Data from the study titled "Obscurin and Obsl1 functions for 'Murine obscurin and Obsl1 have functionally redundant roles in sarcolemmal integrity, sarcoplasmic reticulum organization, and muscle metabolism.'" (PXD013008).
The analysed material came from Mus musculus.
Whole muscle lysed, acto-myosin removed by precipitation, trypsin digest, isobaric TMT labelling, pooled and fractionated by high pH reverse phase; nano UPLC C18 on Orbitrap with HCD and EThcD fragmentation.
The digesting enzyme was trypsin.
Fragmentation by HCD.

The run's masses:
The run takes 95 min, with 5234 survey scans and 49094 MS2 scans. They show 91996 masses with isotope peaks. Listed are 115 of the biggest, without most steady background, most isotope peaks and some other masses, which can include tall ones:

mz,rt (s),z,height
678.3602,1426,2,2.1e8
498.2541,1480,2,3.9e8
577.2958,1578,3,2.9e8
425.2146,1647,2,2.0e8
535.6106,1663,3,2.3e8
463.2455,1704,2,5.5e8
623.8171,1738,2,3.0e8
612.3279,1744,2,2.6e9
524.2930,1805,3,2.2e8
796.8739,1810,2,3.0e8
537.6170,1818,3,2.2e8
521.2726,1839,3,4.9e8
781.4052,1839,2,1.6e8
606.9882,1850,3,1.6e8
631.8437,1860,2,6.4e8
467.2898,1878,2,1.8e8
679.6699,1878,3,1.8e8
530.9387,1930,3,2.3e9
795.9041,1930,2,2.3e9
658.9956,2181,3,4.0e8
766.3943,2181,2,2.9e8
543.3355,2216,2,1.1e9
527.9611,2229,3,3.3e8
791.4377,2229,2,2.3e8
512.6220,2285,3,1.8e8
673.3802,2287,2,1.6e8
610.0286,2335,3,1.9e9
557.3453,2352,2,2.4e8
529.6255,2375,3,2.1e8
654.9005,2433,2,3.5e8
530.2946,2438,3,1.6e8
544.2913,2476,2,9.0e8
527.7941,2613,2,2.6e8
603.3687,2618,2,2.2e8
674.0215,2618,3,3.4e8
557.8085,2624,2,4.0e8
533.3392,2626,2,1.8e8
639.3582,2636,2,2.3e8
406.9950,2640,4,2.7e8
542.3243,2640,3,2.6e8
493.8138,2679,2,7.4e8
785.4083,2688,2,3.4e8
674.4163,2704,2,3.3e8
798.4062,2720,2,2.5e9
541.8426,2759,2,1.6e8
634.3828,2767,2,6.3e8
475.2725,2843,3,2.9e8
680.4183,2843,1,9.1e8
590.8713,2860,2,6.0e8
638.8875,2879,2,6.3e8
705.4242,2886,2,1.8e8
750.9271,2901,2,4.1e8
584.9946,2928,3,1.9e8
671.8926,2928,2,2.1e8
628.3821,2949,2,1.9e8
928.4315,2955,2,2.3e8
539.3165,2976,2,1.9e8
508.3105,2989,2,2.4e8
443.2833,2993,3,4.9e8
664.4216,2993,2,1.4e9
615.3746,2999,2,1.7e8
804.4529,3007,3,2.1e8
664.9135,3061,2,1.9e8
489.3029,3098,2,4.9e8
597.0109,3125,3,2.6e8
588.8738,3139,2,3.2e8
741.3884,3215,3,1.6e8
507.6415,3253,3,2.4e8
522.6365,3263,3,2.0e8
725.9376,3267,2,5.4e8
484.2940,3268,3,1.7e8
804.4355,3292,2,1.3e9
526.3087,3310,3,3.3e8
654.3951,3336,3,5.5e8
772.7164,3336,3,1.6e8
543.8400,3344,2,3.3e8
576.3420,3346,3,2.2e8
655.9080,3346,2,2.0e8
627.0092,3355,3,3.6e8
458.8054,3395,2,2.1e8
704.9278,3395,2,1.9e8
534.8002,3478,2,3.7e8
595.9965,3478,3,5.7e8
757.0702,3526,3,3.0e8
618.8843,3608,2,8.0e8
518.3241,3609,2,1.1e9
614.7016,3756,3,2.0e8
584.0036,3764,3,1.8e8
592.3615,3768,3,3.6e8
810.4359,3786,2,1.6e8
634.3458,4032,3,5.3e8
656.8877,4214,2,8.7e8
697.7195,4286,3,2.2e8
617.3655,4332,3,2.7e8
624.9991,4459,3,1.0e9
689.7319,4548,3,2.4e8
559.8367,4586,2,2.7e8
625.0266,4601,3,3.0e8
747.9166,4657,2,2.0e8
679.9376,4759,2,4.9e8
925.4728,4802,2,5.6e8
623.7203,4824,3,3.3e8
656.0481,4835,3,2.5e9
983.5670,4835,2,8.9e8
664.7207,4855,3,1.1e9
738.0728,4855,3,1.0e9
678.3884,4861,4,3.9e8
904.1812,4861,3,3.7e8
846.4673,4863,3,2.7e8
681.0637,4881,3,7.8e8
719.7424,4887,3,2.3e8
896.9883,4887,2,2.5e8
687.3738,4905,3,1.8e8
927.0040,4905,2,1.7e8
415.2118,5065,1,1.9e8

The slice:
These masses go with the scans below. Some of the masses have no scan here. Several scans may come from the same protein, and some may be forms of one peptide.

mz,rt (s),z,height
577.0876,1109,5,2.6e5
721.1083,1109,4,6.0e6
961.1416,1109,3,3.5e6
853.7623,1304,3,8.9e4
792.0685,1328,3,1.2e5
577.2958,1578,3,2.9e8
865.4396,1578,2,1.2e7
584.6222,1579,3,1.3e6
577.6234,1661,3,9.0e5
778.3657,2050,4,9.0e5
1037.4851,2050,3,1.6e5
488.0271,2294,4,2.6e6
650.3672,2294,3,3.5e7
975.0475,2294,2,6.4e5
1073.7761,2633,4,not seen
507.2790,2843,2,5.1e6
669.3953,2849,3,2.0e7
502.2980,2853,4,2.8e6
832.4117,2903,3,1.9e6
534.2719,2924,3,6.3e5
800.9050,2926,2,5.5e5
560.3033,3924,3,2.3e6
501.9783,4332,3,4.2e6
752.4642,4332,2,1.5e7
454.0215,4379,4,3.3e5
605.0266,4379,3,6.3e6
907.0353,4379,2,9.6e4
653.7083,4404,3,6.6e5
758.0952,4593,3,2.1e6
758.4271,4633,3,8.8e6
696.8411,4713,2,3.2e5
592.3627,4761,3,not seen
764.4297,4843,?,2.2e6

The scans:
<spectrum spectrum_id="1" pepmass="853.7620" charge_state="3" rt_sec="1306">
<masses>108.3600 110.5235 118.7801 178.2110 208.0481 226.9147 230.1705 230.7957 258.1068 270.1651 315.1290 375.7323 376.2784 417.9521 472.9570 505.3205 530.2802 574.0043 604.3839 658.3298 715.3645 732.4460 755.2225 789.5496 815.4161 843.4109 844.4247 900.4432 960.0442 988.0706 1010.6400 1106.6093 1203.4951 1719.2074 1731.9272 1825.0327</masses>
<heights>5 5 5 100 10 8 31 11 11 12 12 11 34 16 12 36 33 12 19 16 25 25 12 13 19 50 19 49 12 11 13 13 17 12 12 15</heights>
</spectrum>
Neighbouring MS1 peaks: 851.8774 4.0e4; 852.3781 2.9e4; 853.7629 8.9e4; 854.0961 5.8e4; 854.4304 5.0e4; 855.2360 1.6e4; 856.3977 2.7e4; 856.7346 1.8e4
Potential peptides:
* (+229.16)-GQDQGQGPSQESAAEQGAVEK(+229.16) 90%
Protein: Synaptophysin-like protein 2 (Sypl2, O89104)
Annotation: [(376.2784, "y1"), (505.3205, "y2"), (604.3839, "y3"), (732.4460, "y5"), (530.2802, "b3"), (658.3298, "b4"), (715.3645, "b5"), (843.4109, "b6"), (900.4432, "b7"), (315.1290, "int. EQG"), (230.1705, "cleaved tag")]

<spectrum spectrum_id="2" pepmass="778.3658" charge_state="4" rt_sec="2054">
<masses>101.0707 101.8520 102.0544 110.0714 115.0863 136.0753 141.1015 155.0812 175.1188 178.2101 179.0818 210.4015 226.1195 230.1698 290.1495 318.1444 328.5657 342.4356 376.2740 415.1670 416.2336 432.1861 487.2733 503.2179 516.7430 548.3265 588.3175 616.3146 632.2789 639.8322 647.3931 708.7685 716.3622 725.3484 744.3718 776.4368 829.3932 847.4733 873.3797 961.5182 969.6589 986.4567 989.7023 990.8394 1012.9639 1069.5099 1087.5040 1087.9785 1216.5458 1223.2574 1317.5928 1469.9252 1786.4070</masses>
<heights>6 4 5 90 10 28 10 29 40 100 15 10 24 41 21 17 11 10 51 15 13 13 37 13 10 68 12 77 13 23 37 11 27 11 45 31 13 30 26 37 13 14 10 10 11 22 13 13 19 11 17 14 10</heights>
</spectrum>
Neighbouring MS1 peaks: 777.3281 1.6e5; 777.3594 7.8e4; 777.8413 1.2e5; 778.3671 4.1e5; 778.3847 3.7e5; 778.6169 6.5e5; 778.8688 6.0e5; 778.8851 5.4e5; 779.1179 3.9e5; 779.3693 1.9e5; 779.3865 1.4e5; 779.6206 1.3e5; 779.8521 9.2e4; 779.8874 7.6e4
Potential peptides:
* (+229.16)-GEAEQPGGGGHGPAPQHTETLGFYESDR 90%
Protein: Transmembrane anterior posterior transformation protein 1 (Tapt1, Q4VBD2)
Annotation: [(175.1188, "y1"), (873.3797, "y7"), (986.4567, "y8"), (1087.5040, "y9"), (1216.5458, "y10"), (1317.5928, "y11"), (416.2336, "b2"), (487.2733, "b3"), (616.3146, "b4"), (744.3718, "b5"), (1069.5099, "b10"), (1012.9639, "y18-NH3++"), (588.3175, "a4"), (226.1195, "int. GPA"), (101.0707, "immonium Q"), (102.0544, "immonium E"), (110.0714, "immonium H"), (136.0753, "immonium Y"), (230.1698, "cleaved tag")]

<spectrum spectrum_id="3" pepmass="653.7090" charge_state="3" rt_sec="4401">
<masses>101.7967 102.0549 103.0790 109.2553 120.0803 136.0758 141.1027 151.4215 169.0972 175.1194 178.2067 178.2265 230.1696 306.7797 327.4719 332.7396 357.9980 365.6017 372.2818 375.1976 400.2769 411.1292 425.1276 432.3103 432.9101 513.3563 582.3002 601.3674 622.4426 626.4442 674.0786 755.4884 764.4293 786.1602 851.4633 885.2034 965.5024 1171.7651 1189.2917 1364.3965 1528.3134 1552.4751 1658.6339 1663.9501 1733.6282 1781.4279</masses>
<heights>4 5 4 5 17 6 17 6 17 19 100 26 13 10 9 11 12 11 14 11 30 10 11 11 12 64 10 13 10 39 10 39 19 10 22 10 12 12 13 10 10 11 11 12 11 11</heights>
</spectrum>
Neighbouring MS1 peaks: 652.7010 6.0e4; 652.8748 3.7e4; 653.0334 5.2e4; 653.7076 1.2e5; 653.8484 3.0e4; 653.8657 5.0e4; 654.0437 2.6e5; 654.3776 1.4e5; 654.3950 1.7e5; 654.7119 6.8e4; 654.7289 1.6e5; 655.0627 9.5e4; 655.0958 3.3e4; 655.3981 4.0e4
Potential peptides:
* (+229.16)-GLLIEPAANSYLLAER 99%
Protein: Protein-glutamine gamma-glutamyltransferase 2 (Tgm2, P21981)
Annotation: [(175.1194, "y1"), (375.1976, "y3"), (601.3674, "y5"), (764.4293, "y6"), (851.4633, "y7"), (965.5024, "y8"), (400.2769, "b2"), (513.3563, "b3"), (626.4442, "b4"), (755.4884, "b5"), (372.2818, "a2"), (102.0549, "immonium E"), (136.0758, "immonium Y"), (230.1696, "cleaved tag")]

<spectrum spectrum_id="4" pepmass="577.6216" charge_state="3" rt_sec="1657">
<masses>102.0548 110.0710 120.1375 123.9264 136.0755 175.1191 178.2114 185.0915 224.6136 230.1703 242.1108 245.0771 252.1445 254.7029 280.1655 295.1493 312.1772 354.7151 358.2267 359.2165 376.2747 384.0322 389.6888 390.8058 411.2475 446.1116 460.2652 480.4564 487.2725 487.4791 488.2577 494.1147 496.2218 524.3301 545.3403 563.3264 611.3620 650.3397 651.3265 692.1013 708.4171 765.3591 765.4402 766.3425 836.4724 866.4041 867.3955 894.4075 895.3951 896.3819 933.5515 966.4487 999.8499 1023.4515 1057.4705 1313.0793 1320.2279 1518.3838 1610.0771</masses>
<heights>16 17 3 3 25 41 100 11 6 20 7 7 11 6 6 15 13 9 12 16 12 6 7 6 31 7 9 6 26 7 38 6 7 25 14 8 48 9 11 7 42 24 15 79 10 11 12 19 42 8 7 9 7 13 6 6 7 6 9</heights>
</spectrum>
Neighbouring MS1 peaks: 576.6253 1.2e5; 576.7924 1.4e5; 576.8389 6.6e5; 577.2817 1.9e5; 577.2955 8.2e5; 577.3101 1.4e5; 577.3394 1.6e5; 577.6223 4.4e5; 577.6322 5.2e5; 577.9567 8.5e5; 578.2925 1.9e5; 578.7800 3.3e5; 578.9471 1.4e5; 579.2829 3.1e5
Potential peptides:
* (+229.16)-Q(+0.98)EYDEAGPSIVHR 90%
Protein: Actin, alpha skeletal muscle (Acta1, P68134) (or a close relative)
Annotation: [(175.1191, "y1"), (312.1772, "y2"), (411.2475, "y3"), (524.3301, "y4"), (611.3620, "y5"), (708.4171, "y6"), (354.7151, "y6++"), (765.4402, "y7"), (836.4724, "y8"), (359.2165, "b1"), (488.2577, "b2"), (651.3265, "b3"), (766.3425, "b4"), (895.3951, "b5"), (1023.4515, "b7"), (295.1493, "y2-NH3"), (460.2652, "a2"), (867.3955, "a5"), (185.0915, "int. PS"), (245.0771, "int. DE"), (102.0548, "immonium E"), (110.0710, "immonium H"), (136.0755, "immonium Y"), (230.1703, "cleaved tag")]

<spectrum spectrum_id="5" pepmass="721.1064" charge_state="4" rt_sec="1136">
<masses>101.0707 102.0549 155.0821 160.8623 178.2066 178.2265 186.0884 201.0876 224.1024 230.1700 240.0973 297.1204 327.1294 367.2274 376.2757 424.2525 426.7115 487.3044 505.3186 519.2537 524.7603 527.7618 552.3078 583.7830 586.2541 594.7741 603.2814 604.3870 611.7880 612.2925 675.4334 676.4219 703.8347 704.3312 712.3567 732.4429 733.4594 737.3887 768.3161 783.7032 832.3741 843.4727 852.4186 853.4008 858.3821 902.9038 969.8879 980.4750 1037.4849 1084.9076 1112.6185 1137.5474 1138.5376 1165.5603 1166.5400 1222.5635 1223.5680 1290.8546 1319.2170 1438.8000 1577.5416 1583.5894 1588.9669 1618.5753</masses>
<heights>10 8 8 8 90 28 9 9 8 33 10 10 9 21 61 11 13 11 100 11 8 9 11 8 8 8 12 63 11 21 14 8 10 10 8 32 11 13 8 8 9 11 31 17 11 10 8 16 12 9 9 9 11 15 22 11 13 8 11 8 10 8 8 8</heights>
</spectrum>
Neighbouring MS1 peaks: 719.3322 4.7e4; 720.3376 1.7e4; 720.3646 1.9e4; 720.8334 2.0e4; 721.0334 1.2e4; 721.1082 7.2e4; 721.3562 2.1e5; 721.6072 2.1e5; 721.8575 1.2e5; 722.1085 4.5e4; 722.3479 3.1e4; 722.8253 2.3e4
Compared with scan 1, this peptide measures about 322.13 Da heavier. Shared peaks include scan 1's y1, y2, y3 and y5. Shifted by that mass: that scan's b3 to 852.4186 (b6 here), b4 to 980.4750 (b7 here), b5 to 1037.4849 (b8 here), b6 to 1165.5603 (b9 here), b7 to 1222.5635 (b10 here).
Potential peptides:
* (+229.16)-HGQGQDQGQGPSQESAAEQGAVEK(+229.16) 99%
Protein: Synaptophysin-like protein 2 (Sypl2, O89104)
Annotation: [(376.2757, "y1"), (505.3186, "y2"), (604.3870, "y3"), (675.4334, "y4"), (732.4429, "y5"), (367.2274, "b1"), (424.2525, "b2"), (552.3078, "b3"), (737.3887, "b5"), (852.4186, "b6"), (426.7115, "b6++"), (980.4750, "b7"), (1037.4849, "b8"), (519.2537, "b8++"), (1165.5603, "b9"), (1222.5635, "b10"), (611.7880, "b10++"), (703.8347, "b12++"), (832.3741, "b14++"), (487.3044, "y2-H2O"), (843.4727, "y6-NH3"), (603.2814, "b10-NH3++"), (902.9038, "b16-NH3++"), (155.0821, "int. GP"), (186.0884, "int. GQ"), (201.0876, "int. AE"), (101.0707, "immonium Q"), (102.0549, "immonium E"), (230.1700, "cleaved tag"), (704.3312, "b12++ 13C"), (1223.5680, "b10 13C")]

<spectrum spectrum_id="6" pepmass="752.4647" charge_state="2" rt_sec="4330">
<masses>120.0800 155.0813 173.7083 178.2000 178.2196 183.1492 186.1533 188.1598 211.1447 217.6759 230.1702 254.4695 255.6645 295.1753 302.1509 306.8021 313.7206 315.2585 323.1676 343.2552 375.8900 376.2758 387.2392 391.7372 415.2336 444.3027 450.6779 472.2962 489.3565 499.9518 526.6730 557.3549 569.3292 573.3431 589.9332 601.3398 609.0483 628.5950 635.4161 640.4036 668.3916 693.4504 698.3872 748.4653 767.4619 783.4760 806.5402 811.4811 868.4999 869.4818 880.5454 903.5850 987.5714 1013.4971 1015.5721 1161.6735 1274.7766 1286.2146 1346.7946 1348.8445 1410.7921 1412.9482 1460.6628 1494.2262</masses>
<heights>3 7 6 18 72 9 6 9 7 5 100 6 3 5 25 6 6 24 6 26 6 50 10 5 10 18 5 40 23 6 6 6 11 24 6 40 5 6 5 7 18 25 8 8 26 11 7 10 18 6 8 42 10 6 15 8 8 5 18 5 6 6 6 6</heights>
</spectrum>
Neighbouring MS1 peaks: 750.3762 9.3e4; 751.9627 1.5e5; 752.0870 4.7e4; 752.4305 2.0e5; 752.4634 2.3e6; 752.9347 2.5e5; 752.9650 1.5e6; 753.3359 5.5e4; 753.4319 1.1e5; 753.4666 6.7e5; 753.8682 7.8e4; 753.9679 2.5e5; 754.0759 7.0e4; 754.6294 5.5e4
Potential peptides:
* (+229.16)-LEEPLGFIK(+229.16) 99%
Protein: Synaptophysin-like protein 2 (Sypl2, O89104)
Annotation: [(376.2758, "y1"), (489.3565, "y2"), (693.4504, "y4"), (806.5402, "y5"), (903.5850, "y6"), (1161.6735, "y8"), (343.2552, "b1"), (472.2962, "b2"), (601.3398, "b3"), (698.3872, "b4"), (811.4811, "b5"), (868.4999, "b6"), (1015.5721, "b7"), (315.2585, "a1"), (444.3027, "a2"), (573.3431, "a3"), (987.5714, "a7"), (183.1492, "int. PL-CO"), (211.1447, "int. PL"), (415.2336, "int. PLGF"), (120.0800, "immonium F"), (230.1702, "cleaved tag")]

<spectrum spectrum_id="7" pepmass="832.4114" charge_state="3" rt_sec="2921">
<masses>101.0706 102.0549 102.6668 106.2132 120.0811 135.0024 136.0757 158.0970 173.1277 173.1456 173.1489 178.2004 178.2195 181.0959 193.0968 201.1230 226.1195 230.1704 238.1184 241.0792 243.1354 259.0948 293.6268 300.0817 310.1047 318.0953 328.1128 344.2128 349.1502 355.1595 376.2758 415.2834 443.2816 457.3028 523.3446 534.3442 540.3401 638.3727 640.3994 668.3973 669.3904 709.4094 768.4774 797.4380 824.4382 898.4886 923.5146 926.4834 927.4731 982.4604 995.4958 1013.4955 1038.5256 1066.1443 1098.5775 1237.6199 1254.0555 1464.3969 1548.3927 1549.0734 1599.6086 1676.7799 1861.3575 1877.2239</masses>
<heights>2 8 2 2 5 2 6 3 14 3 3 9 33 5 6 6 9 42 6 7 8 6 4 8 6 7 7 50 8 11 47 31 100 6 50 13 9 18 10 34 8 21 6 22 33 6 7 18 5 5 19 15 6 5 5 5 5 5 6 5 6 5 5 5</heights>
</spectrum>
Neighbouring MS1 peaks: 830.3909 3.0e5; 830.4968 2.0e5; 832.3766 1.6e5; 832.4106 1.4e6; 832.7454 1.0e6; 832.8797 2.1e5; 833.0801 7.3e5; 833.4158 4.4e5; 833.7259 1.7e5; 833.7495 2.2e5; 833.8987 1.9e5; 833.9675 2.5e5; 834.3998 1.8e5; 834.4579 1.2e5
Potential peptides:
* (+229.16)-NVPQEESLEDSDVDADFK(+229.16) 99%
Protein: Importin subunit alpha-4 (Kpna3, O35344)
Annotation: [(376.2758, "y1"), (523.3446, "y2"), (638.3727, "y3"), (709.4094, "y4"), (824.4382, "y5"), (923.5146, "y6"), (1038.5256, "y7"), (344.2128, "b1"), (443.2816, "b2"), (540.3401, "b3"), (668.3973, "b4"), (797.4380, "b5"), (926.4834, "b6"), (1013.4955, "b7"), (995.4958, "b7-H2O"), (1237.6199, "b9-H2O"), (415.2834, "a2"), (640.3994, "a4"), (898.4886, "a6"), (173.1277, "int. SL-CO"), (201.1230, "int. SL"), (226.1195, "int. PQ"), (243.1354, "int. LE"), (259.0948, "int. EE"), (300.0817, "int. DSD-H2O"), (318.0953, "int. DSD"), (355.1595, "int. PQE"), (101.0706, "immonium Q"), (102.0549, "immonium E"), (120.0811, "immonium F"), (230.1704, "cleaved tag")]

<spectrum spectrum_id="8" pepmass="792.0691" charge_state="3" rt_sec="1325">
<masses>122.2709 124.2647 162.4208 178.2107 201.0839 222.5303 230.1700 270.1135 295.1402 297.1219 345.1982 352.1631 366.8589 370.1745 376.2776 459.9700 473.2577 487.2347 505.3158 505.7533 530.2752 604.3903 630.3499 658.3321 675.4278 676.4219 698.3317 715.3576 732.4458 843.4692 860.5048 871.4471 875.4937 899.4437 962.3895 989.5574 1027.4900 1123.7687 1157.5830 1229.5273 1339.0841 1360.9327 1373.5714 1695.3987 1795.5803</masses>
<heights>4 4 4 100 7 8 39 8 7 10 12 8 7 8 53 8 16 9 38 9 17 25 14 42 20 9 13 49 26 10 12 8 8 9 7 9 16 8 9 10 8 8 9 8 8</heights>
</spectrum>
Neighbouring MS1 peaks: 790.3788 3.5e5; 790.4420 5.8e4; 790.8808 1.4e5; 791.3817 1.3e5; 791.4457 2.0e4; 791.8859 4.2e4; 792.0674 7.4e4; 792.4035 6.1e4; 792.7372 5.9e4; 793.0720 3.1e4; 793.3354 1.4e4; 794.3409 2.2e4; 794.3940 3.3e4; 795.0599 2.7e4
Against scan 1, the neutral mass is about 185.08 Da lighter. Recurring here: that scan's y1, y2, y3 and y5. Moved by the same mass: that scan's b3 to 345.1982 (b1 here), b4 to 473.2577 (b2 here), b5 to 530.2752 (b3 here), b6 to 658.3321 (b4 here), b7 to 715.3576 (b5 here).
Potential peptides:
* (+229.16)-DQGQGPSQESAAEQGAVEK(+229.16) 99%
Protein: Synaptophysin-like protein 2 (Sypl2, O89104)
Annotation: [(376.2776, "y1"), (505.3158, "y2"), (604.3903, "y3"), (675.4278, "y4"), (732.4458, "y5"), (860.5048, "y6"), (989.5574, "y7"), (345.1982, "b1"), (473.2577, "b2"), (530.2752, "b3"), (658.3321, "b4"), (715.3576, "b5"), (899.4437, "b7"), (1027.4900, "b8"), (843.4692, "y6-NH3"), (698.3317, "b5-NH3"), (871.4471, "a7"), (370.1745, "int. QGPS"), (230.1700, "cleaved tag")]

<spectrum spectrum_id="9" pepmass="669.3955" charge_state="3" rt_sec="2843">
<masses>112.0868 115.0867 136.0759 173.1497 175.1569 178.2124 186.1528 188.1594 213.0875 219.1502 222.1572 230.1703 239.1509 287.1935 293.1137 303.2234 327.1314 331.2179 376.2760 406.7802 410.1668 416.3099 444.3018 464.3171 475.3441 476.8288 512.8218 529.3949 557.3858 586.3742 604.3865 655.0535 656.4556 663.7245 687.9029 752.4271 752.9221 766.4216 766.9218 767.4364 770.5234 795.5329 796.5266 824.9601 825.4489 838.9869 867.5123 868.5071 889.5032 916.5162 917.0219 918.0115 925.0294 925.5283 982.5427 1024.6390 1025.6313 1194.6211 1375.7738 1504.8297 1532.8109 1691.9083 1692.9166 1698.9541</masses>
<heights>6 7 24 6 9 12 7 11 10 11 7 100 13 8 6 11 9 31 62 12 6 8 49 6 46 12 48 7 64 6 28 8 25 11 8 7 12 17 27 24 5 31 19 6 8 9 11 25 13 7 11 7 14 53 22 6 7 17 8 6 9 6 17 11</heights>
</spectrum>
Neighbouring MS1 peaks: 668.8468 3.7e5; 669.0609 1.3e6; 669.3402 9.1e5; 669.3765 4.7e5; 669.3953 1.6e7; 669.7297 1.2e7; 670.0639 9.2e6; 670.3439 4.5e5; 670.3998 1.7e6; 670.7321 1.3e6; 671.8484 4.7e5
Potential peptides:
* (+229.16)-TLIVRPDNTYEVK(+229.16) 99%
Protein: Calreticulin (Calr, P14211)
Annotation: [(376.2760, "y1"), (475.3441, "y2"), (604.3865, "y3"), (982.5427, "y6"), (1194.6211, "y8"), (331.2179, "b1"), (444.3018, "b2"), (557.3858, "b3"), (656.4556, "b4"), (406.7802, "b5++"), (1024.6390, "b7"), (512.8218, "b7++"), (766.4216, "b11++"), (586.3742, "y3-H2O"), (795.5329, "b5-NH3"), (303.2234, "a1"), (416.3099, "a2"), (529.3949, "a3"), (663.7245, "precursor-NH3+++"), (213.0875, "int. PD"), (293.1137, "int. YE"), (327.1314, "int. PDN"), (112.0868, "immonium R-NH3"), (136.0759, "immonium Y"), (230.1703, "cleaved tag"), (766.9218, "b11++ 13C")]

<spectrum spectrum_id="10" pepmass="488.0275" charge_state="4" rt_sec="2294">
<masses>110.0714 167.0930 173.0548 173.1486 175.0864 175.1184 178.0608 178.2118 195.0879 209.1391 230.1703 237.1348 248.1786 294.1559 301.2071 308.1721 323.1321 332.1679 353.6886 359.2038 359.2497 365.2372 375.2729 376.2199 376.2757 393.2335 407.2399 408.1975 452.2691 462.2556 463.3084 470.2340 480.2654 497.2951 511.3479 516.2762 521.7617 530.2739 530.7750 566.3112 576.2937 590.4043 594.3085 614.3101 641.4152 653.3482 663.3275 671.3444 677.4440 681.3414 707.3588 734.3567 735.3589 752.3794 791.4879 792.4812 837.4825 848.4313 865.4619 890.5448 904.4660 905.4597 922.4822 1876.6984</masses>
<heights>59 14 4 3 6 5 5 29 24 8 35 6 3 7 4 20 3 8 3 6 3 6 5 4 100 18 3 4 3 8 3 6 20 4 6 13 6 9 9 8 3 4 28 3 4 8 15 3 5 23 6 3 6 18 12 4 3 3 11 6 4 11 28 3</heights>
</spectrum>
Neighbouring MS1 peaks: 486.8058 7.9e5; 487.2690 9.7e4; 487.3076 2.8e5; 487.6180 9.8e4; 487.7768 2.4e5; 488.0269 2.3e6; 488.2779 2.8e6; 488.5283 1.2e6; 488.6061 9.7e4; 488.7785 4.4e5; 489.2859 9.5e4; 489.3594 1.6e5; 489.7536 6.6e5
Potential peptides:
* (+229.16)-YSNSALGHVNSTIK(+229.16) 99%
Protein: Reticulon-4 (Rtn4, Q99P72)
Annotation: [(376.2757, "y1"), (590.4043, "y3"), (677.4440, "y4"), (791.4879, "y5"), (890.5448, "y6"), (393.2335, "b1"), (480.2654, "b2"), (594.3085, "b3"), (681.3414, "b4"), (752.3794, "b5"), (865.4619, "b6"), (922.4822, "b7"), (530.2739, "b8++"), (359.2497, "y1-NH3"), (462.2556, "b2-H2O"), (576.2937, "b3-H2O"), (663.3275, "b4-H2O"), (848.4313, "b6-NH3"), (904.4660, "b7-H2O"), (905.4597, "b7-NH3"), (521.7617, "b8-NH3++"), (671.3444, "b11-H2O++"), (365.2372, "a1"), (452.2691, "a2"), (566.3112, "a3"), (653.3482, "a4"), (167.0930, "int. GH-CO"), (195.0879, "int. GH"), (209.1391, "int. HV-CO"), (237.1348, "int. HV"), (294.1559, "int. GHV"), (308.1721, "int. LGH"), (407.2399, "int. LGHV"), (408.1975, "int. GHVN"), (110.0714, "immonium H"), (230.1703, "cleaved tag"), (530.7750, "b8++ 13C")]

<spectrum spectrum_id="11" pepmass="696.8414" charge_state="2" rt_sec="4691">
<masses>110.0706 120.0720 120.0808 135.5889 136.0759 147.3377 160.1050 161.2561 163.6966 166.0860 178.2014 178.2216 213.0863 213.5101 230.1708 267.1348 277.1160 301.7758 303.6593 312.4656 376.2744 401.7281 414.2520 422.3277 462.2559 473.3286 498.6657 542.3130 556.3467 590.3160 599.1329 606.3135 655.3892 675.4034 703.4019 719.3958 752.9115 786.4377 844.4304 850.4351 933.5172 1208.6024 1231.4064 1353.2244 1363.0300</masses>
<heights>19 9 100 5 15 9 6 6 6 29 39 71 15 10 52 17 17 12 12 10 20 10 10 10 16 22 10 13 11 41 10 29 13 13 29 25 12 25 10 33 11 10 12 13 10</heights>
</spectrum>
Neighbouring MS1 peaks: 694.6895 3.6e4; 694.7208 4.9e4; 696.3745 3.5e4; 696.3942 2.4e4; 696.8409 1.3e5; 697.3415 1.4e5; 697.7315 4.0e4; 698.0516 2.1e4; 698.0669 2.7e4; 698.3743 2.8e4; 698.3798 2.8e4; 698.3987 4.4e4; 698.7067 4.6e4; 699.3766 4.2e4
Potential peptides:
* (+229.16)-MTQIM(+15.99)FETF 90%
* (+229.16)-M(+15.99)TQIMFETF 10%
Protein: Actin, alpha skeletal muscle (Acta1, P68134) (or a close relative)
Annotation for the leading candidate: [(166.0860, "y1"), (267.1348, "y2"), (462.2559, "b2"), (590.3160, "b3"), (703.4019, "b4"), (850.4351, "b5"), (786.4377, "b5-CH4SO"), (675.4034, "a4"), (120.0808, "immonium F"), (230.1708, "cleaved tag")]

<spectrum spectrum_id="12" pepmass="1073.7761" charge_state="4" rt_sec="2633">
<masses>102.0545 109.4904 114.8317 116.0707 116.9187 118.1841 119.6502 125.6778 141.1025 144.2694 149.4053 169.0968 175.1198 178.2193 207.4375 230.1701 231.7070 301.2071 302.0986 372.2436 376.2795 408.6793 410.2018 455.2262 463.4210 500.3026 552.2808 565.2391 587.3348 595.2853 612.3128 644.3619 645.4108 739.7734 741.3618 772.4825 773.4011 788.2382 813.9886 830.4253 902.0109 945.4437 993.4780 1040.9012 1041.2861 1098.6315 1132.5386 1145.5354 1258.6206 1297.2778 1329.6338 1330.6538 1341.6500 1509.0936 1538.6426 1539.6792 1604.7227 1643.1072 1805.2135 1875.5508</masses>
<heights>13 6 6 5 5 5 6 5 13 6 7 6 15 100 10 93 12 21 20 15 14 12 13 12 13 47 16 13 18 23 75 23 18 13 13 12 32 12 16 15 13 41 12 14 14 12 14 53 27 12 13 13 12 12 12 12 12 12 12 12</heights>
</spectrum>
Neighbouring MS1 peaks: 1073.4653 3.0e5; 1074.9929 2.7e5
Potential peptides:
* (+229.16)-AAQSGEGDEALAPTQTLAEK(+229.16)PTEGPEAGGAEEEPPGGER 90%
Protein: STE20-like serine/threonine-protein kinase (Slk, O54988)
Annotation: [(175.1198, "y1"), (612.3128, "y6"), (741.3618, "y7"), (1538.6426, "y16"), (301.2071, "b1"), (372.2436, "b2"), (500.3026, "b3"), (587.3348, "b4"), (644.3619, "b5"), (773.4011, "b6"), (830.4253, "b7"), (945.4437, "b8"), (1145.5354, "b10"), (1258.6206, "b11"), (1329.6338, "b12"), (595.2853, "y6-NH3"), (302.0986, "int. EGD"), (102.0545, "immonium E"), (230.1701, "cleaved tag")]

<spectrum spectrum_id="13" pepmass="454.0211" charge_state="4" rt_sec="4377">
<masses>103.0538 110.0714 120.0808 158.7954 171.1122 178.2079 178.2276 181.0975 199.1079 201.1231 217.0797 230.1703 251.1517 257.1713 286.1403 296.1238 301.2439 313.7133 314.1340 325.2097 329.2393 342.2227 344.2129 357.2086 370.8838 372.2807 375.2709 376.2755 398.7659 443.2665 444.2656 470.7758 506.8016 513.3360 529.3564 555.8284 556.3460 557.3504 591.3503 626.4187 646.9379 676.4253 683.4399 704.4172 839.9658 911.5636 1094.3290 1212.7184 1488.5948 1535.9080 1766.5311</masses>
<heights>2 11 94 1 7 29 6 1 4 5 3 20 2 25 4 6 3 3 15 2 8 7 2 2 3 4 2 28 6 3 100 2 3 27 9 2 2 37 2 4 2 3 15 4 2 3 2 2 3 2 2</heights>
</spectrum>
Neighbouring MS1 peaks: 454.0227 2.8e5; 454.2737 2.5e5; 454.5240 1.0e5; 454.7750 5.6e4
Potential peptides:
* (+229.16)-VDLFPTDIGLHK(+229.16) 99%
Protein: Protein-glutamine gamma-glutamyltransferase 2 (Tgm2, P21981)
Annotation: [(376.2755, "y1"), (513.3360, "y2"), (257.1713, "y2++"), (626.4187, "y3"), (313.7133, "y3++"), (683.4399, "y4"), (342.2227, "y4++"), (398.7659, "y5++"), (506.8016, "y7++"), (329.2393, "b1"), (444.2656, "b2"), (557.3504, "b3"), (704.4172, "b4"), (301.2439, "a1"), (529.3564, "a3"), (676.4253, "a4"), (171.1122, "int. IG"), (181.0975, "int. PT-H2O"), (199.1079, "int. PT"), (217.0797, "int. TD"), (251.1517, "int. LH"), (286.1403, "int. DIG"), (296.1238, "int. PTD-H2O"), (314.1340, "int. PTD"), (110.0714, "immonium H"), (120.0808, "immonium F"), (230.1703, "cleaved tag")]

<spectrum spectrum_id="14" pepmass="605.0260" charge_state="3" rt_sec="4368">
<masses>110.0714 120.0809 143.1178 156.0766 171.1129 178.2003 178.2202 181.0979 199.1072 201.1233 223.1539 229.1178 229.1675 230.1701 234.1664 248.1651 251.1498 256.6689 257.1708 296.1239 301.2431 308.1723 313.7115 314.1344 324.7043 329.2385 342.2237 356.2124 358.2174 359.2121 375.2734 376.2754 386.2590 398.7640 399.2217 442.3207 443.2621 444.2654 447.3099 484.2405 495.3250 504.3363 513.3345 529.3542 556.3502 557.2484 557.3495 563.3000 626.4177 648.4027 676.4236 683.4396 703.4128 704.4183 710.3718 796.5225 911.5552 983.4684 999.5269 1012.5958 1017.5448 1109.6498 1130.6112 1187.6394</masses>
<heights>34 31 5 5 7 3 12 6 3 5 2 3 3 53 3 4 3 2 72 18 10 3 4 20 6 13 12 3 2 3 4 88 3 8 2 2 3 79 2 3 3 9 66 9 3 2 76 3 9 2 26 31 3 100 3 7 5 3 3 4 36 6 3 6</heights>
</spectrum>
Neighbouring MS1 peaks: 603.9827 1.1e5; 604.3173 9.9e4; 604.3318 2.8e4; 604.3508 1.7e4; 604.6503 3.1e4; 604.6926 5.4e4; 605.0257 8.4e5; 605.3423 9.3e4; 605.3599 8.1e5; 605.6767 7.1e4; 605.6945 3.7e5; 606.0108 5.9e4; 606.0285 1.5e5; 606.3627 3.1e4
Same neutral mass as scan 13, in a different charge state and at about the same time. Shared peaks include scan 13's y1, y2, y2++, y3, y3++, y4, y4++ and y5++.
Potential peptides:
* (+229.16)-VDLFPTDIGLHK(+229.16) 99%
Protein: Protein-glutamine gamma-glutamyltransferase 2 (Tgm2, P21981)
Annotation: [(376.2754, "y1"), (513.3345, "y2"), (257.1708, "y2++"), (626.4177, "y3"), (313.7115, "y3++"), (683.4396, "y4"), (342.2237, "y4++"), (796.5225, "y5"), (398.7640, "y5++"), (911.5552, "y6"), (1012.5958, "y7"), (1109.6498, "y8"), (329.2385, "b1"), (444.2654, "b2"), (557.3495, "b3"), (704.4183, "b4"), (1017.5448, "b7"), (1187.6394, "b9"), (495.3250, "y2-H2O"), (999.5269, "b7-H2O"), (301.2431, "a1"), (529.3542, "a3"), (676.4236, "a4"), (143.1178, "int. IG-CO"), (171.1129, "int. IG"), (181.0979, "int. PT-H2O"), (199.1072, "int. PT"), (201.1233, "int. DL-CO"), (223.1539, "int. LH-CO"), (229.1178, "int. DL"), (251.1498, "int. LH"), (296.1239, "int. PTD-H2O"), (308.1723, "int. GLH"), (314.1344, "int. PTD"), (399.2217, "int. DIGL"), (484.2405, "int. PTDIG"), (110.0714, "immonium H"), (120.0809, "immonium F"), (230.1701, "cleaved tag")]

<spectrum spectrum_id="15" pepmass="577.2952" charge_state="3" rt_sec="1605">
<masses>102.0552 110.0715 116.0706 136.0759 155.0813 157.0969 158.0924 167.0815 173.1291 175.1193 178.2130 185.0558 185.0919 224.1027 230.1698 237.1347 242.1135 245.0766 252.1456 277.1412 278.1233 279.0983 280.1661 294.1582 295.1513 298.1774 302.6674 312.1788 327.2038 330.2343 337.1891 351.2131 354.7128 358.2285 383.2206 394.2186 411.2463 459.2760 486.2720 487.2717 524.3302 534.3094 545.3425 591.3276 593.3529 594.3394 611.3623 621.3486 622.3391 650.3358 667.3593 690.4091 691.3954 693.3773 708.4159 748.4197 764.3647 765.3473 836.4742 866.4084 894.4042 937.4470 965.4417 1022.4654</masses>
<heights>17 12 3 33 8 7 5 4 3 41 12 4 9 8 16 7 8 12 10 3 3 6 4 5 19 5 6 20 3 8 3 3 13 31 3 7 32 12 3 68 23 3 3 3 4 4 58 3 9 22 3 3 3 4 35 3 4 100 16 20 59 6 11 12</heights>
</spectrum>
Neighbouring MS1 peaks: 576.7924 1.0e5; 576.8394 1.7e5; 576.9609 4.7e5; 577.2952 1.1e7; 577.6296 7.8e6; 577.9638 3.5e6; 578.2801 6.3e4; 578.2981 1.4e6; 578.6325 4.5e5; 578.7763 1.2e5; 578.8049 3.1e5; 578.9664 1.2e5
Against scan 4, the neutral mass is about 0.98 Da lighter. Recurring here: that scan's y1, y2, y3, y4, y5, y6, y6++ and y8. Moved by the same mass: scan 4's b1 to 358.2285, b2 to 487.2717, b3 to 650.3358, b5 to 894.4042, b7 to 1022.4654.
Potential peptides:
* (+229.16)-QEYDEAGPSIVHR 99%
Protein: Actin, alpha skeletal muscle (Acta1, P68134) (or a close relative)
Annotation: [(175.1193, "y1"), (312.1788, "y2"), (411.2463, "y3"), (524.3302, "y4"), (611.3623, "y5"), (708.4159, "y6"), (354.7128, "y6++"), (383.2206, "y7++"), (836.4742, "y8"), (358.2285, "b1"), (487.2717, "b2"), (650.3358, "b3"), (894.4042, "b5"), (965.4417, "b6"), (1022.4654, "b7"), (158.0924, "y1-NH3"), (295.1513, "y2-NH3"), (394.2186, "y3-NH3"), (593.3529, "y5-H2O"), (594.3394, "y5-NH3"), (690.4091, "y6-H2O"), (691.3954, "y6-NH3"), (330.2343, "a1"), (459.2760, "a2"), (622.3391, "a3"), (866.4084, "a5"), (937.4470, "a6"), (155.0813, "int. GP"), (157.0969, "int. PS-CO"), (167.0815, "int. PS-H2O"), (185.0919, "int. PS"), (224.1027, "int. GPS-H2O"), (237.1347, "int. VH"), (242.1135, "int. GPS"), (245.0766, "int. DE"), (279.0983, "int. YD"), (280.1661, "int. PSI-H2O"), (298.1774, "int. PSI"), (102.0552, "immonium E"), (110.0715, "immonium H"), (136.0759, "immonium Y"), (230.1698, "cleaved tag")]

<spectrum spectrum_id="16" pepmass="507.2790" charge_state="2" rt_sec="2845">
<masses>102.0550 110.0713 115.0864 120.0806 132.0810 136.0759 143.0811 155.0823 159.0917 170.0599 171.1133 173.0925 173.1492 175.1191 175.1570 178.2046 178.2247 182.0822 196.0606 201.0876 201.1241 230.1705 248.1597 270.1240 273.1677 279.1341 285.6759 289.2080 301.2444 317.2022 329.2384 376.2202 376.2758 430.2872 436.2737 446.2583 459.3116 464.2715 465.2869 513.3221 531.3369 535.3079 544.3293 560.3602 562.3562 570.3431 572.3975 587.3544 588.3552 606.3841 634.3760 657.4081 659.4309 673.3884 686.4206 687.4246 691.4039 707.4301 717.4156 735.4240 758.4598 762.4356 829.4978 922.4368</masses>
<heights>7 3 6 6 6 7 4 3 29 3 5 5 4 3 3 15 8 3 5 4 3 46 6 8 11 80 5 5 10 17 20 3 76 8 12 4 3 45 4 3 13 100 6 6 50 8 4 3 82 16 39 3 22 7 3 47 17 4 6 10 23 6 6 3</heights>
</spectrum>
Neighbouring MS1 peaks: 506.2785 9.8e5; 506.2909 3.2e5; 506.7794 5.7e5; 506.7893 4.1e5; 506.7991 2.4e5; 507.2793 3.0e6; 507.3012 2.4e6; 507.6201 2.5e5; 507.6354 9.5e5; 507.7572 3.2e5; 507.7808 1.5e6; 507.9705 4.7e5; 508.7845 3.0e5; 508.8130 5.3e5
Potential peptides:
* (+229.16)-SFIGTPY 95%
Protein: STE20-like serine/threonine-protein kinase (Slk, O54988) (or a close relative)
Annotation: [(182.0822, "y1"), (279.1341, "y2"), (317.2022, "b1"), (464.2715, "b2"), (634.3760, "b4"), (735.4240, "b5"), (446.2583, "b2-H2O"), (717.4156, "b5-H2O"), (289.2080, "a1"), (436.2737, "a2"), (606.3841, "a4"), (707.4301, "a5"), (120.0806, "immonium F"), (136.0759, "immonium Y"), (230.1705, "cleaved tag")]

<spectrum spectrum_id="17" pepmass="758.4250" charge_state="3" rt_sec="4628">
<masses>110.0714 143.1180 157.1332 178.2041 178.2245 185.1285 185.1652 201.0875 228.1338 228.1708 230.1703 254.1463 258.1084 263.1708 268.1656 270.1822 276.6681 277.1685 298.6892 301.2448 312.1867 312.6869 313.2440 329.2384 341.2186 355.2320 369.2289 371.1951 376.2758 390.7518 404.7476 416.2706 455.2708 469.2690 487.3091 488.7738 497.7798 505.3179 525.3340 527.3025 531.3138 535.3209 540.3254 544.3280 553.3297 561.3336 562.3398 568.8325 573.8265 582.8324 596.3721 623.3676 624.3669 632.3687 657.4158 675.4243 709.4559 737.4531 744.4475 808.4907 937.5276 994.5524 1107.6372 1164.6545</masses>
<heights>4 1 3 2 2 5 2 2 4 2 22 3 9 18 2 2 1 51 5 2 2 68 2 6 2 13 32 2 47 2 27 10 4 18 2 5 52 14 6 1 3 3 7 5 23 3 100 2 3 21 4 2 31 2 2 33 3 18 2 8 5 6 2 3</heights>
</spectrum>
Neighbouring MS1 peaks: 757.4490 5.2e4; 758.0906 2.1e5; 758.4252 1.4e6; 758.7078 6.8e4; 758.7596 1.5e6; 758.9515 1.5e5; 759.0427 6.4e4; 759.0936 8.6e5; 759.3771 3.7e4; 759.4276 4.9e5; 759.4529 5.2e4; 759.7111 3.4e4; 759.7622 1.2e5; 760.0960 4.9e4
Potential peptides: none found

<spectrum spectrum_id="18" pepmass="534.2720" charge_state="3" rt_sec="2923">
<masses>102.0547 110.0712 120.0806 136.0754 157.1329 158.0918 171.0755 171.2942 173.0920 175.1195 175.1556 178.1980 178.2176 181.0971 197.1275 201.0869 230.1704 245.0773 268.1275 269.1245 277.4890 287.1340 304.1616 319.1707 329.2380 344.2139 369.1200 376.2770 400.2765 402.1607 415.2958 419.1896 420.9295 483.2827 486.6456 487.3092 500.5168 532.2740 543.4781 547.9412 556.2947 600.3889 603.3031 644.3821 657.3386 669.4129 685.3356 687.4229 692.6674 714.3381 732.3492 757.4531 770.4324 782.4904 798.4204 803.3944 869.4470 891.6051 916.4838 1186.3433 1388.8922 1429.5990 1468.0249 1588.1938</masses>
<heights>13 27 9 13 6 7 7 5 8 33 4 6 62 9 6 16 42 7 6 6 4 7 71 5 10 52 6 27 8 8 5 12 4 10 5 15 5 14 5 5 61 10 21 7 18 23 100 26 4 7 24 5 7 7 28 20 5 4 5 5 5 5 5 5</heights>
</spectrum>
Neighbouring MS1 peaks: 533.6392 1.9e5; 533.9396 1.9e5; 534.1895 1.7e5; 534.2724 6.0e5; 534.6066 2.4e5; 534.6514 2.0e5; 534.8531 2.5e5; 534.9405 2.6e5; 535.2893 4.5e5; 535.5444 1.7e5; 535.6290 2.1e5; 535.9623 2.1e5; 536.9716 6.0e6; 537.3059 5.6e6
Potential peptides:
* (+229.16)-NPDELAEALDER 99%
Protein: PDZ domain-containing protein GIPC1 (Gipc1, Q9Z0G0)
Annotation: [(175.1195, "y1"), (304.1616, "y2"), (419.1896, "y3"), (532.2740, "y4"), (603.3031, "y5"), (732.3492, "y6"), (803.3944, "y7"), (916.4838, "y8"), (344.2139, "b1"), (556.2947, "b3"), (685.3356, "b4"), (798.4204, "b5"), (869.4470, "b6"), (158.0918, "y1-NH3"), (287.1340, "y2-NH3"), (402.1607, "y3-NH3"), (714.3381, "y6-H2O"), (657.3386, "a4"), (173.0920, "int. AE-CO"), (201.0869, "int. AE"), (245.0773, "int. DE"), (102.0547, "immonium E"), (230.1704, "cleaved tag")]

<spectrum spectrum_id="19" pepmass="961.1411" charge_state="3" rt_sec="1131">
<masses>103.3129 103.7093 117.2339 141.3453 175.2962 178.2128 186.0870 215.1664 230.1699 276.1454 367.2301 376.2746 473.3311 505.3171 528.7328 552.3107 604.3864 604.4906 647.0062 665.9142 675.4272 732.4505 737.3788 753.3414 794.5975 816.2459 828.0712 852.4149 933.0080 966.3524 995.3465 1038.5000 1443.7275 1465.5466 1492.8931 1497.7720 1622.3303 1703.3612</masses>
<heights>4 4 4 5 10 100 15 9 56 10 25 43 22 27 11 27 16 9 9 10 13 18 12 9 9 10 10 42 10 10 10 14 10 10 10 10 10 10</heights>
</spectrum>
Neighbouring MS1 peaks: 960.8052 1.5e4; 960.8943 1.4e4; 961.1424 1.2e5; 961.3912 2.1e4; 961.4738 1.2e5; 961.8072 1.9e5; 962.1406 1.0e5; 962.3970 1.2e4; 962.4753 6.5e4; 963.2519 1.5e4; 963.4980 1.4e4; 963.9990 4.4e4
Same neutral mass as scan 5, at another charge and at about the same time. Shared peaks include that scan's b3, b5, b6, y1, y2, y3, y4 and y5.
Potential peptides:
* (+229.16)-HGQGQDQGQGPSQESAAEQGAVEK(+229.16) 90%
Protein: Synaptophysin-like protein 2 (Sypl2, O89104)
Annotation: [(376.2746, "y1"), (505.3171, "y2"), (604.3864, "y3"), (675.4272, "y4"), (732.4505, "y5"), (367.2301, "b1"), (552.3107, "b3"), (737.3788, "b5"), (852.4149, "b6"), (230.1699, "cleaved tag")]

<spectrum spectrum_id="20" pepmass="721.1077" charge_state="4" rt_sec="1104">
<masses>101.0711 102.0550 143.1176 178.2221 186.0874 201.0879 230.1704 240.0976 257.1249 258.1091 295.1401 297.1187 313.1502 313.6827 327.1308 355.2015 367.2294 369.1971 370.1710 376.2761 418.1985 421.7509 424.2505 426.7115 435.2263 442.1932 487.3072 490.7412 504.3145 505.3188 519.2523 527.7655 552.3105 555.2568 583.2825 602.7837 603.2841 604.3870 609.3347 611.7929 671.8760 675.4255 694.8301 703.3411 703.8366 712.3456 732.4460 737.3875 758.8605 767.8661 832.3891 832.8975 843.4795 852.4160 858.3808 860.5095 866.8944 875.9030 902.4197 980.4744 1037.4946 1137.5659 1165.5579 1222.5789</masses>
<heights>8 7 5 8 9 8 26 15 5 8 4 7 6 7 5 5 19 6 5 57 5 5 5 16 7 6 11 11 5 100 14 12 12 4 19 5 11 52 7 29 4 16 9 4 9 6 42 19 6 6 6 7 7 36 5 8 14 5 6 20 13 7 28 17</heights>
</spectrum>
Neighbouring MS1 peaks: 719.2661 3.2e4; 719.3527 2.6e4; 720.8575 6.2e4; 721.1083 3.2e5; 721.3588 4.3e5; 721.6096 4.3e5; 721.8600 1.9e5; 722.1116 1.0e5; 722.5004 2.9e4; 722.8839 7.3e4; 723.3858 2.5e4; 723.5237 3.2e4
Same neutral mass as scan 19, at another charge and at about the same time. The peaks in common include scan 19's b3, b5, b6, y1, y2, y3, y4 and y5.
Potential peptides:
* (+229.16)-HGQGQDQGQGPSQESAAEQGAVEK(+229.16) 99%
Protein: Synaptophysin-like protein 2 (Sypl2, O89104)
Annotation: [(376.2761, "y1"), (505.3188, "y2"), (604.3870, "y3"), (675.4255, "y4"), (732.4460, "y5"), (860.5095, "y6"), (367.2294, "b1"), (424.2505, "b2"), (552.3105, "b3"), (609.3347, "b4"), (737.3875, "b5"), (369.1971, "b5++"), (852.4160, "b6"), (426.7115, "b6++"), (980.4744, "b7"), (490.7412, "b7++"), (1037.4946, "b8"), (519.2523, "b8++"), (1165.5579, "b9"), (583.2825, "b9++"), (1222.5789, "b10"), (611.7929, "b10++"), (703.8366, "b12++"), (767.8661, "b13++"), (832.3891, "b14++"), (875.9030, "b15++"), (487.3072, "y2-H2O"), (843.4795, "y6-NH3"), (421.7509, "y6-H2O++"), (418.1985, "b6-NH3++"), (602.7837, "b10-H2O++"), (603.2841, "b10-NH3++"), (694.8301, "b12-H2O++"), (758.8605, "b13-H2O++"), (866.8944, "b15-H2O++"), (902.4197, "b16-H2O++"), (1137.5659, "a9"), (186.0874, "int. GQ"), (201.0879, "int. AE"), (240.0976, "int. QE-H2O"), (257.1249, "int. QGA"), (258.1091, "int. QE"), (295.1401, "int. PSQ-H2O"), (313.1502, "int. PSQ"), (370.1710, "int. QGPS"), (442.1932, "int. PSQE"), (101.0711, "immonium Q"), (102.0550, "immonium E"), (230.1704, "cleaved tag"), (832.8975, "b14++ 13C")]

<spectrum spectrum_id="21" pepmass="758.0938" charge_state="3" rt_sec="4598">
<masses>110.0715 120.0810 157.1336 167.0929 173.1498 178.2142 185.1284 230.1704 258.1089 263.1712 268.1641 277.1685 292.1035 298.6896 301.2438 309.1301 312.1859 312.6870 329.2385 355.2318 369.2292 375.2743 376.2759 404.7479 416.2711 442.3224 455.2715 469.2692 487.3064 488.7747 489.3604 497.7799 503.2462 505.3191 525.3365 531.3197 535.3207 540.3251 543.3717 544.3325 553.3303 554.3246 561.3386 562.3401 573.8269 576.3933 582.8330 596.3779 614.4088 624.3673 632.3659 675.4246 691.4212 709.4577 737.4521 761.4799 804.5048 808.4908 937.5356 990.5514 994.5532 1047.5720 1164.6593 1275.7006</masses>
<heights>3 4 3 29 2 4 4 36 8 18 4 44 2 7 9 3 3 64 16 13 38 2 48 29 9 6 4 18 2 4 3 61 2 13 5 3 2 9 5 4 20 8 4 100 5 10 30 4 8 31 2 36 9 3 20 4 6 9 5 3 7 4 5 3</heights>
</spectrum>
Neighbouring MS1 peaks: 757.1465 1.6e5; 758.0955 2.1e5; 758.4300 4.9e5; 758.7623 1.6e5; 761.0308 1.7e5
Potential peptides:
* (+229.16)-M(+15.99)K(+229.16)VC(+57.02)ATTPEQYIK(+229.16) 60%
* (+229.16)-YGSSLTVHQRIHTGEK(+229.16) selected as M+1 10%
Protein: Isoform 3 of Cystic fibrosis transmembrane conductance regulator (Cftr, P26361-3), if the peptide is right
Annotation for the leading candidate: [(376.2759, "y1"), (489.3604, "y2"), (455.2715, "y5++"), (554.3246, "y7++"), (488.7747, "b4-NH3++"), (1047.5720, "b5-NH3"), (230.1704, "cleaved tag")]

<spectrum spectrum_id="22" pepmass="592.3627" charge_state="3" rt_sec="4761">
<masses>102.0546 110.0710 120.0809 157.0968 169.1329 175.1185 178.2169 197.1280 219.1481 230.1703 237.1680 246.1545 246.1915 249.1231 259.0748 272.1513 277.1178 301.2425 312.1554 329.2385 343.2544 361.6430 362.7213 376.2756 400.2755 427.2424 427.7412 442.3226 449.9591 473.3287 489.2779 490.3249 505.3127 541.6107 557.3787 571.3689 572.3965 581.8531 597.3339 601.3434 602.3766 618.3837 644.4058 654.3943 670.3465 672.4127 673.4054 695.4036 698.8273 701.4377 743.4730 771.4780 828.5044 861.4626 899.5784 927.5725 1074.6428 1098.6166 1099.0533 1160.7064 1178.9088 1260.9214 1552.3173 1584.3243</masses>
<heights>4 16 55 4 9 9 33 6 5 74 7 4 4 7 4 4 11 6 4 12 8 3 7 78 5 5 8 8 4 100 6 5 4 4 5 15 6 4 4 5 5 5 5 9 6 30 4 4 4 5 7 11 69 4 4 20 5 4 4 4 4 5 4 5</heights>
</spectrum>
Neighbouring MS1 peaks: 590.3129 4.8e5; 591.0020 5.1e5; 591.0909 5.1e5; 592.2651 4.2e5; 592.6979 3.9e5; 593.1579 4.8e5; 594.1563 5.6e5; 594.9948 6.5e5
Potential peptides:
* (+229.16)-VLETVGVFEVPK(+229.16) 99%
Protein: Polymerase delta-interacting protein 2 (Poldip2, Q91VA6)
Annotation: [(376.2756, "y1"), (473.3287, "y2"), (237.1680, "y2++"), (572.3965, "y3"), (701.4377, "y4"), (329.2385, "b1"), (442.3226, "b2"), (571.3689, "b3"), (672.4127, "b4"), (771.4780, "b5"), (828.5044, "b6"), (927.5725, "b7"), (1074.6428, "b8"), (301.2425, "a1"), (899.5784, "a7"), (157.0968, "int. VG"), (169.1329, "int. VP-CO"), (197.1280, "int. VP"), (249.1231, "int. FE-CO"), (277.1178, "int. FE"), (102.0546, "immonium E"), (120.0809, "immonium F"), (230.1703, "cleaved tag")]

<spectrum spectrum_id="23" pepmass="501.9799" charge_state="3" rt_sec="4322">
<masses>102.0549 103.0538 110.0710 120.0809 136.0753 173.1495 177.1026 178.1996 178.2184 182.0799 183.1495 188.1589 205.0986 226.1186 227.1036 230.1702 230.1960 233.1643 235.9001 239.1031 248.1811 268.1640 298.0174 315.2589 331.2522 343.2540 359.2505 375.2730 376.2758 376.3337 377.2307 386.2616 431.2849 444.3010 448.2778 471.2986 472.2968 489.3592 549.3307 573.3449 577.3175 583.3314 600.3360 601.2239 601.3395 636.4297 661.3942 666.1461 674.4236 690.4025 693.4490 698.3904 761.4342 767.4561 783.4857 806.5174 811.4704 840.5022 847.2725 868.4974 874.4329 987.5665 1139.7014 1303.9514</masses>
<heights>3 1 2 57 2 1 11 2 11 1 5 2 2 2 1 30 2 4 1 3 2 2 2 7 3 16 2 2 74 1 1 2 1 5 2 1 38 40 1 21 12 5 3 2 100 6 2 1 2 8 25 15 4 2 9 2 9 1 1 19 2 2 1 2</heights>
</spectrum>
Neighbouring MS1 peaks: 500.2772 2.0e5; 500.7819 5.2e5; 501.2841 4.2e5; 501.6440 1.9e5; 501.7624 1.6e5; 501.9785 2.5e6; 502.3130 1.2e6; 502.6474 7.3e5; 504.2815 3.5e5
The same neutral mass as scan 6, in a different charge state and at about the same time. Recurring here: scan 6's b2, b3, b4, b5, b6, y1, y2 and y4.
Potential peptides:
* (+229.16)-LEEPLGFIK(+229.16) 99%
Protein: Synaptophysin-like protein 2 (Sypl2, O89104)
Annotation: [(376.2758, "y1"), (489.3592, "y2"), (636.4297, "y3"), (693.4490, "y4"), (343.2540, "b1"), (472.2968, "b2"), (601.3395, "b3"), (698.3904, "b4"), (811.4704, "b5"), (868.4974, "b6"), (359.2505, "y1-NH3"), (583.3314, "b3-H2O"), (315.2589, "a1"), (444.3010, "a2"), (573.3449, "a3"), (783.4857, "a5"), (840.5022, "a6"), (177.1026, "int. GF-CO"), (205.0986, "int. GF"), (227.1036, "int. EP"), (268.1640, "int. PLG"), (102.0549, "immonium E"), (120.0809, "immonium F"), (230.1702, "cleaved tag")]

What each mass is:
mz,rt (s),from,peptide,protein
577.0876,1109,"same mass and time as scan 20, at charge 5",(+229.16)-HGQGQDQGQGPSQESAAEQGAVEK(+229.16),Sypl2
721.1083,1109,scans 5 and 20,(+229.16)-HGQGQDQGQGPSQESAAEQGAVEK(+229.16),Sypl2
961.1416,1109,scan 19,(+229.16)-HGQGQDQGQGPSQESAAEQGAVEK(+229.16),Sypl2
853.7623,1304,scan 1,(+229.16)-GQDQGQGPSQESAAEQGAVEK(+229.16),Sypl2
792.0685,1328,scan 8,(+229.16)-DQGQGPSQESAAEQGAVEK(+229.16),Sypl2
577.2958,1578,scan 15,(+229.16)-QEYDEAGPSIVHR,Acta1 (or a close relative)
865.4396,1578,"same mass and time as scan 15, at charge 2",(+229.16)-QEYDEAGPSIVHR,Acta1 (or a close relative)
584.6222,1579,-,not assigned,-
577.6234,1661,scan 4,(+229.16)-Q(+0.98)EYDEAGPSIVHR,Acta1 (or a close relative)
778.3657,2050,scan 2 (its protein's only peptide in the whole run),(+229.16)-GEAEQPGGGGHGPAPQHTETLGFYESDR,Tapt1 (rests on one peptide)
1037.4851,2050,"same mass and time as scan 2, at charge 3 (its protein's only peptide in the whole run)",(+229.16)-GEAEQPGGGGHGPAPQHTETLGFYESDR,Tapt1 (rests on one peptide)
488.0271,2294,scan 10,(+229.16)-YSNSALGHVNSTIK(+229.16),Rtn4
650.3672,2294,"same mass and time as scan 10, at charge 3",(+229.16)-YSNSALGHVNSTIK(+229.16),Rtn4
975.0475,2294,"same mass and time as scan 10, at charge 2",(+229.16)-YSNSALGHVNSTIK(+229.16),Rtn4
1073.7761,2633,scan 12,(+229.16)-AAQSGEGDEALAPTQTLAEK(+229.16)PTEGPEAGGAEEEPPGGER,Slk
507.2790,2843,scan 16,(+229.16)-SFIGTPY,Slk (or a close relative)
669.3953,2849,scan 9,(+229.16)-TLIVRPDNTYEVK(+229.16),Calr
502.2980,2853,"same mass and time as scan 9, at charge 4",(+229.16)-TLIVRPDNTYEVK(+229.16),Calr
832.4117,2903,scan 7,(+229.16)-NVPQEESLEDSDVDADFK(+229.16),Kpna3
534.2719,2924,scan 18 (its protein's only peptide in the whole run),(+229.16)-NPDELAEALDER,Gipc1 (rests on one peptide)
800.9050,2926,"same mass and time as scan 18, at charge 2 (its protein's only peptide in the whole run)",(+229.16)-NPDELAEALDER,Gipc1 (rests on one peptide)
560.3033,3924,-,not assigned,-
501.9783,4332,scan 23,(+229.16)-LEEPLGFIK(+229.16),Sypl2
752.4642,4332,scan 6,(+229.16)-LEEPLGFIK(+229.16),Sypl2
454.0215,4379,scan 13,(+229.16)-VDLFPTDIGLHK(+229.16),Tgm2
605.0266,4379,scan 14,(+229.16)-VDLFPTDIGLHK(+229.16),Tgm2
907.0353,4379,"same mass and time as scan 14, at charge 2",(+229.16)-VDLFPTDIGLHK(+229.16),Tgm2
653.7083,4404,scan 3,(+229.16)-GLLIEPAANSYLLAER,Tgm2
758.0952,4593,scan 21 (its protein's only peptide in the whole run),(+229.16)-M(+15.99)K(+229.16)VC(+57.02)ATTPEQYIK(+229.16) (uncertain),"Cftr, if the peptide is right (rests on one peptide)"
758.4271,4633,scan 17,not assigned,-
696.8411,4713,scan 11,(+229.16)-MTQIM(+15.99)FETF (site uncertain),Acta1 (or a close relative)
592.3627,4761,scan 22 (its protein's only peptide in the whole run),(+229.16)-VLETVGVFEVPK(+229.16),Poldip2 (rests on one peptide)
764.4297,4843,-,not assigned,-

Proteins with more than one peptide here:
- Scans 1, 5, 6, 8, 19, 20 and 23: 4 peptides of Synaptophysin-like protein 2 (Sypl2, O89104). These scans cover residues 31-39 and 240-263 of its 264 residues.
- Scans 3, 13 and 14: 2 peptides of Protein-glutamine gamma-glutamyltransferase 2 (Tgm2, P21981). These scans cover residues 564-579 and 651-662 of its 686 residues.
- Scans 4, 11 and 15: 2 peptides of Actin, alpha skeletal muscle (Acta1, P68134). These scans cover residues 121-129 and 362-374 of its 377 residues. Each could also come from a close relative.
- Scans 12 and 16: 2 peptides of STE20-like serine/threonine-protein kinase (Slk, O54988). These scans cover residues 189-195 and 563-601 of its 1233 residues. 1 of the peptides could also come from a close relative.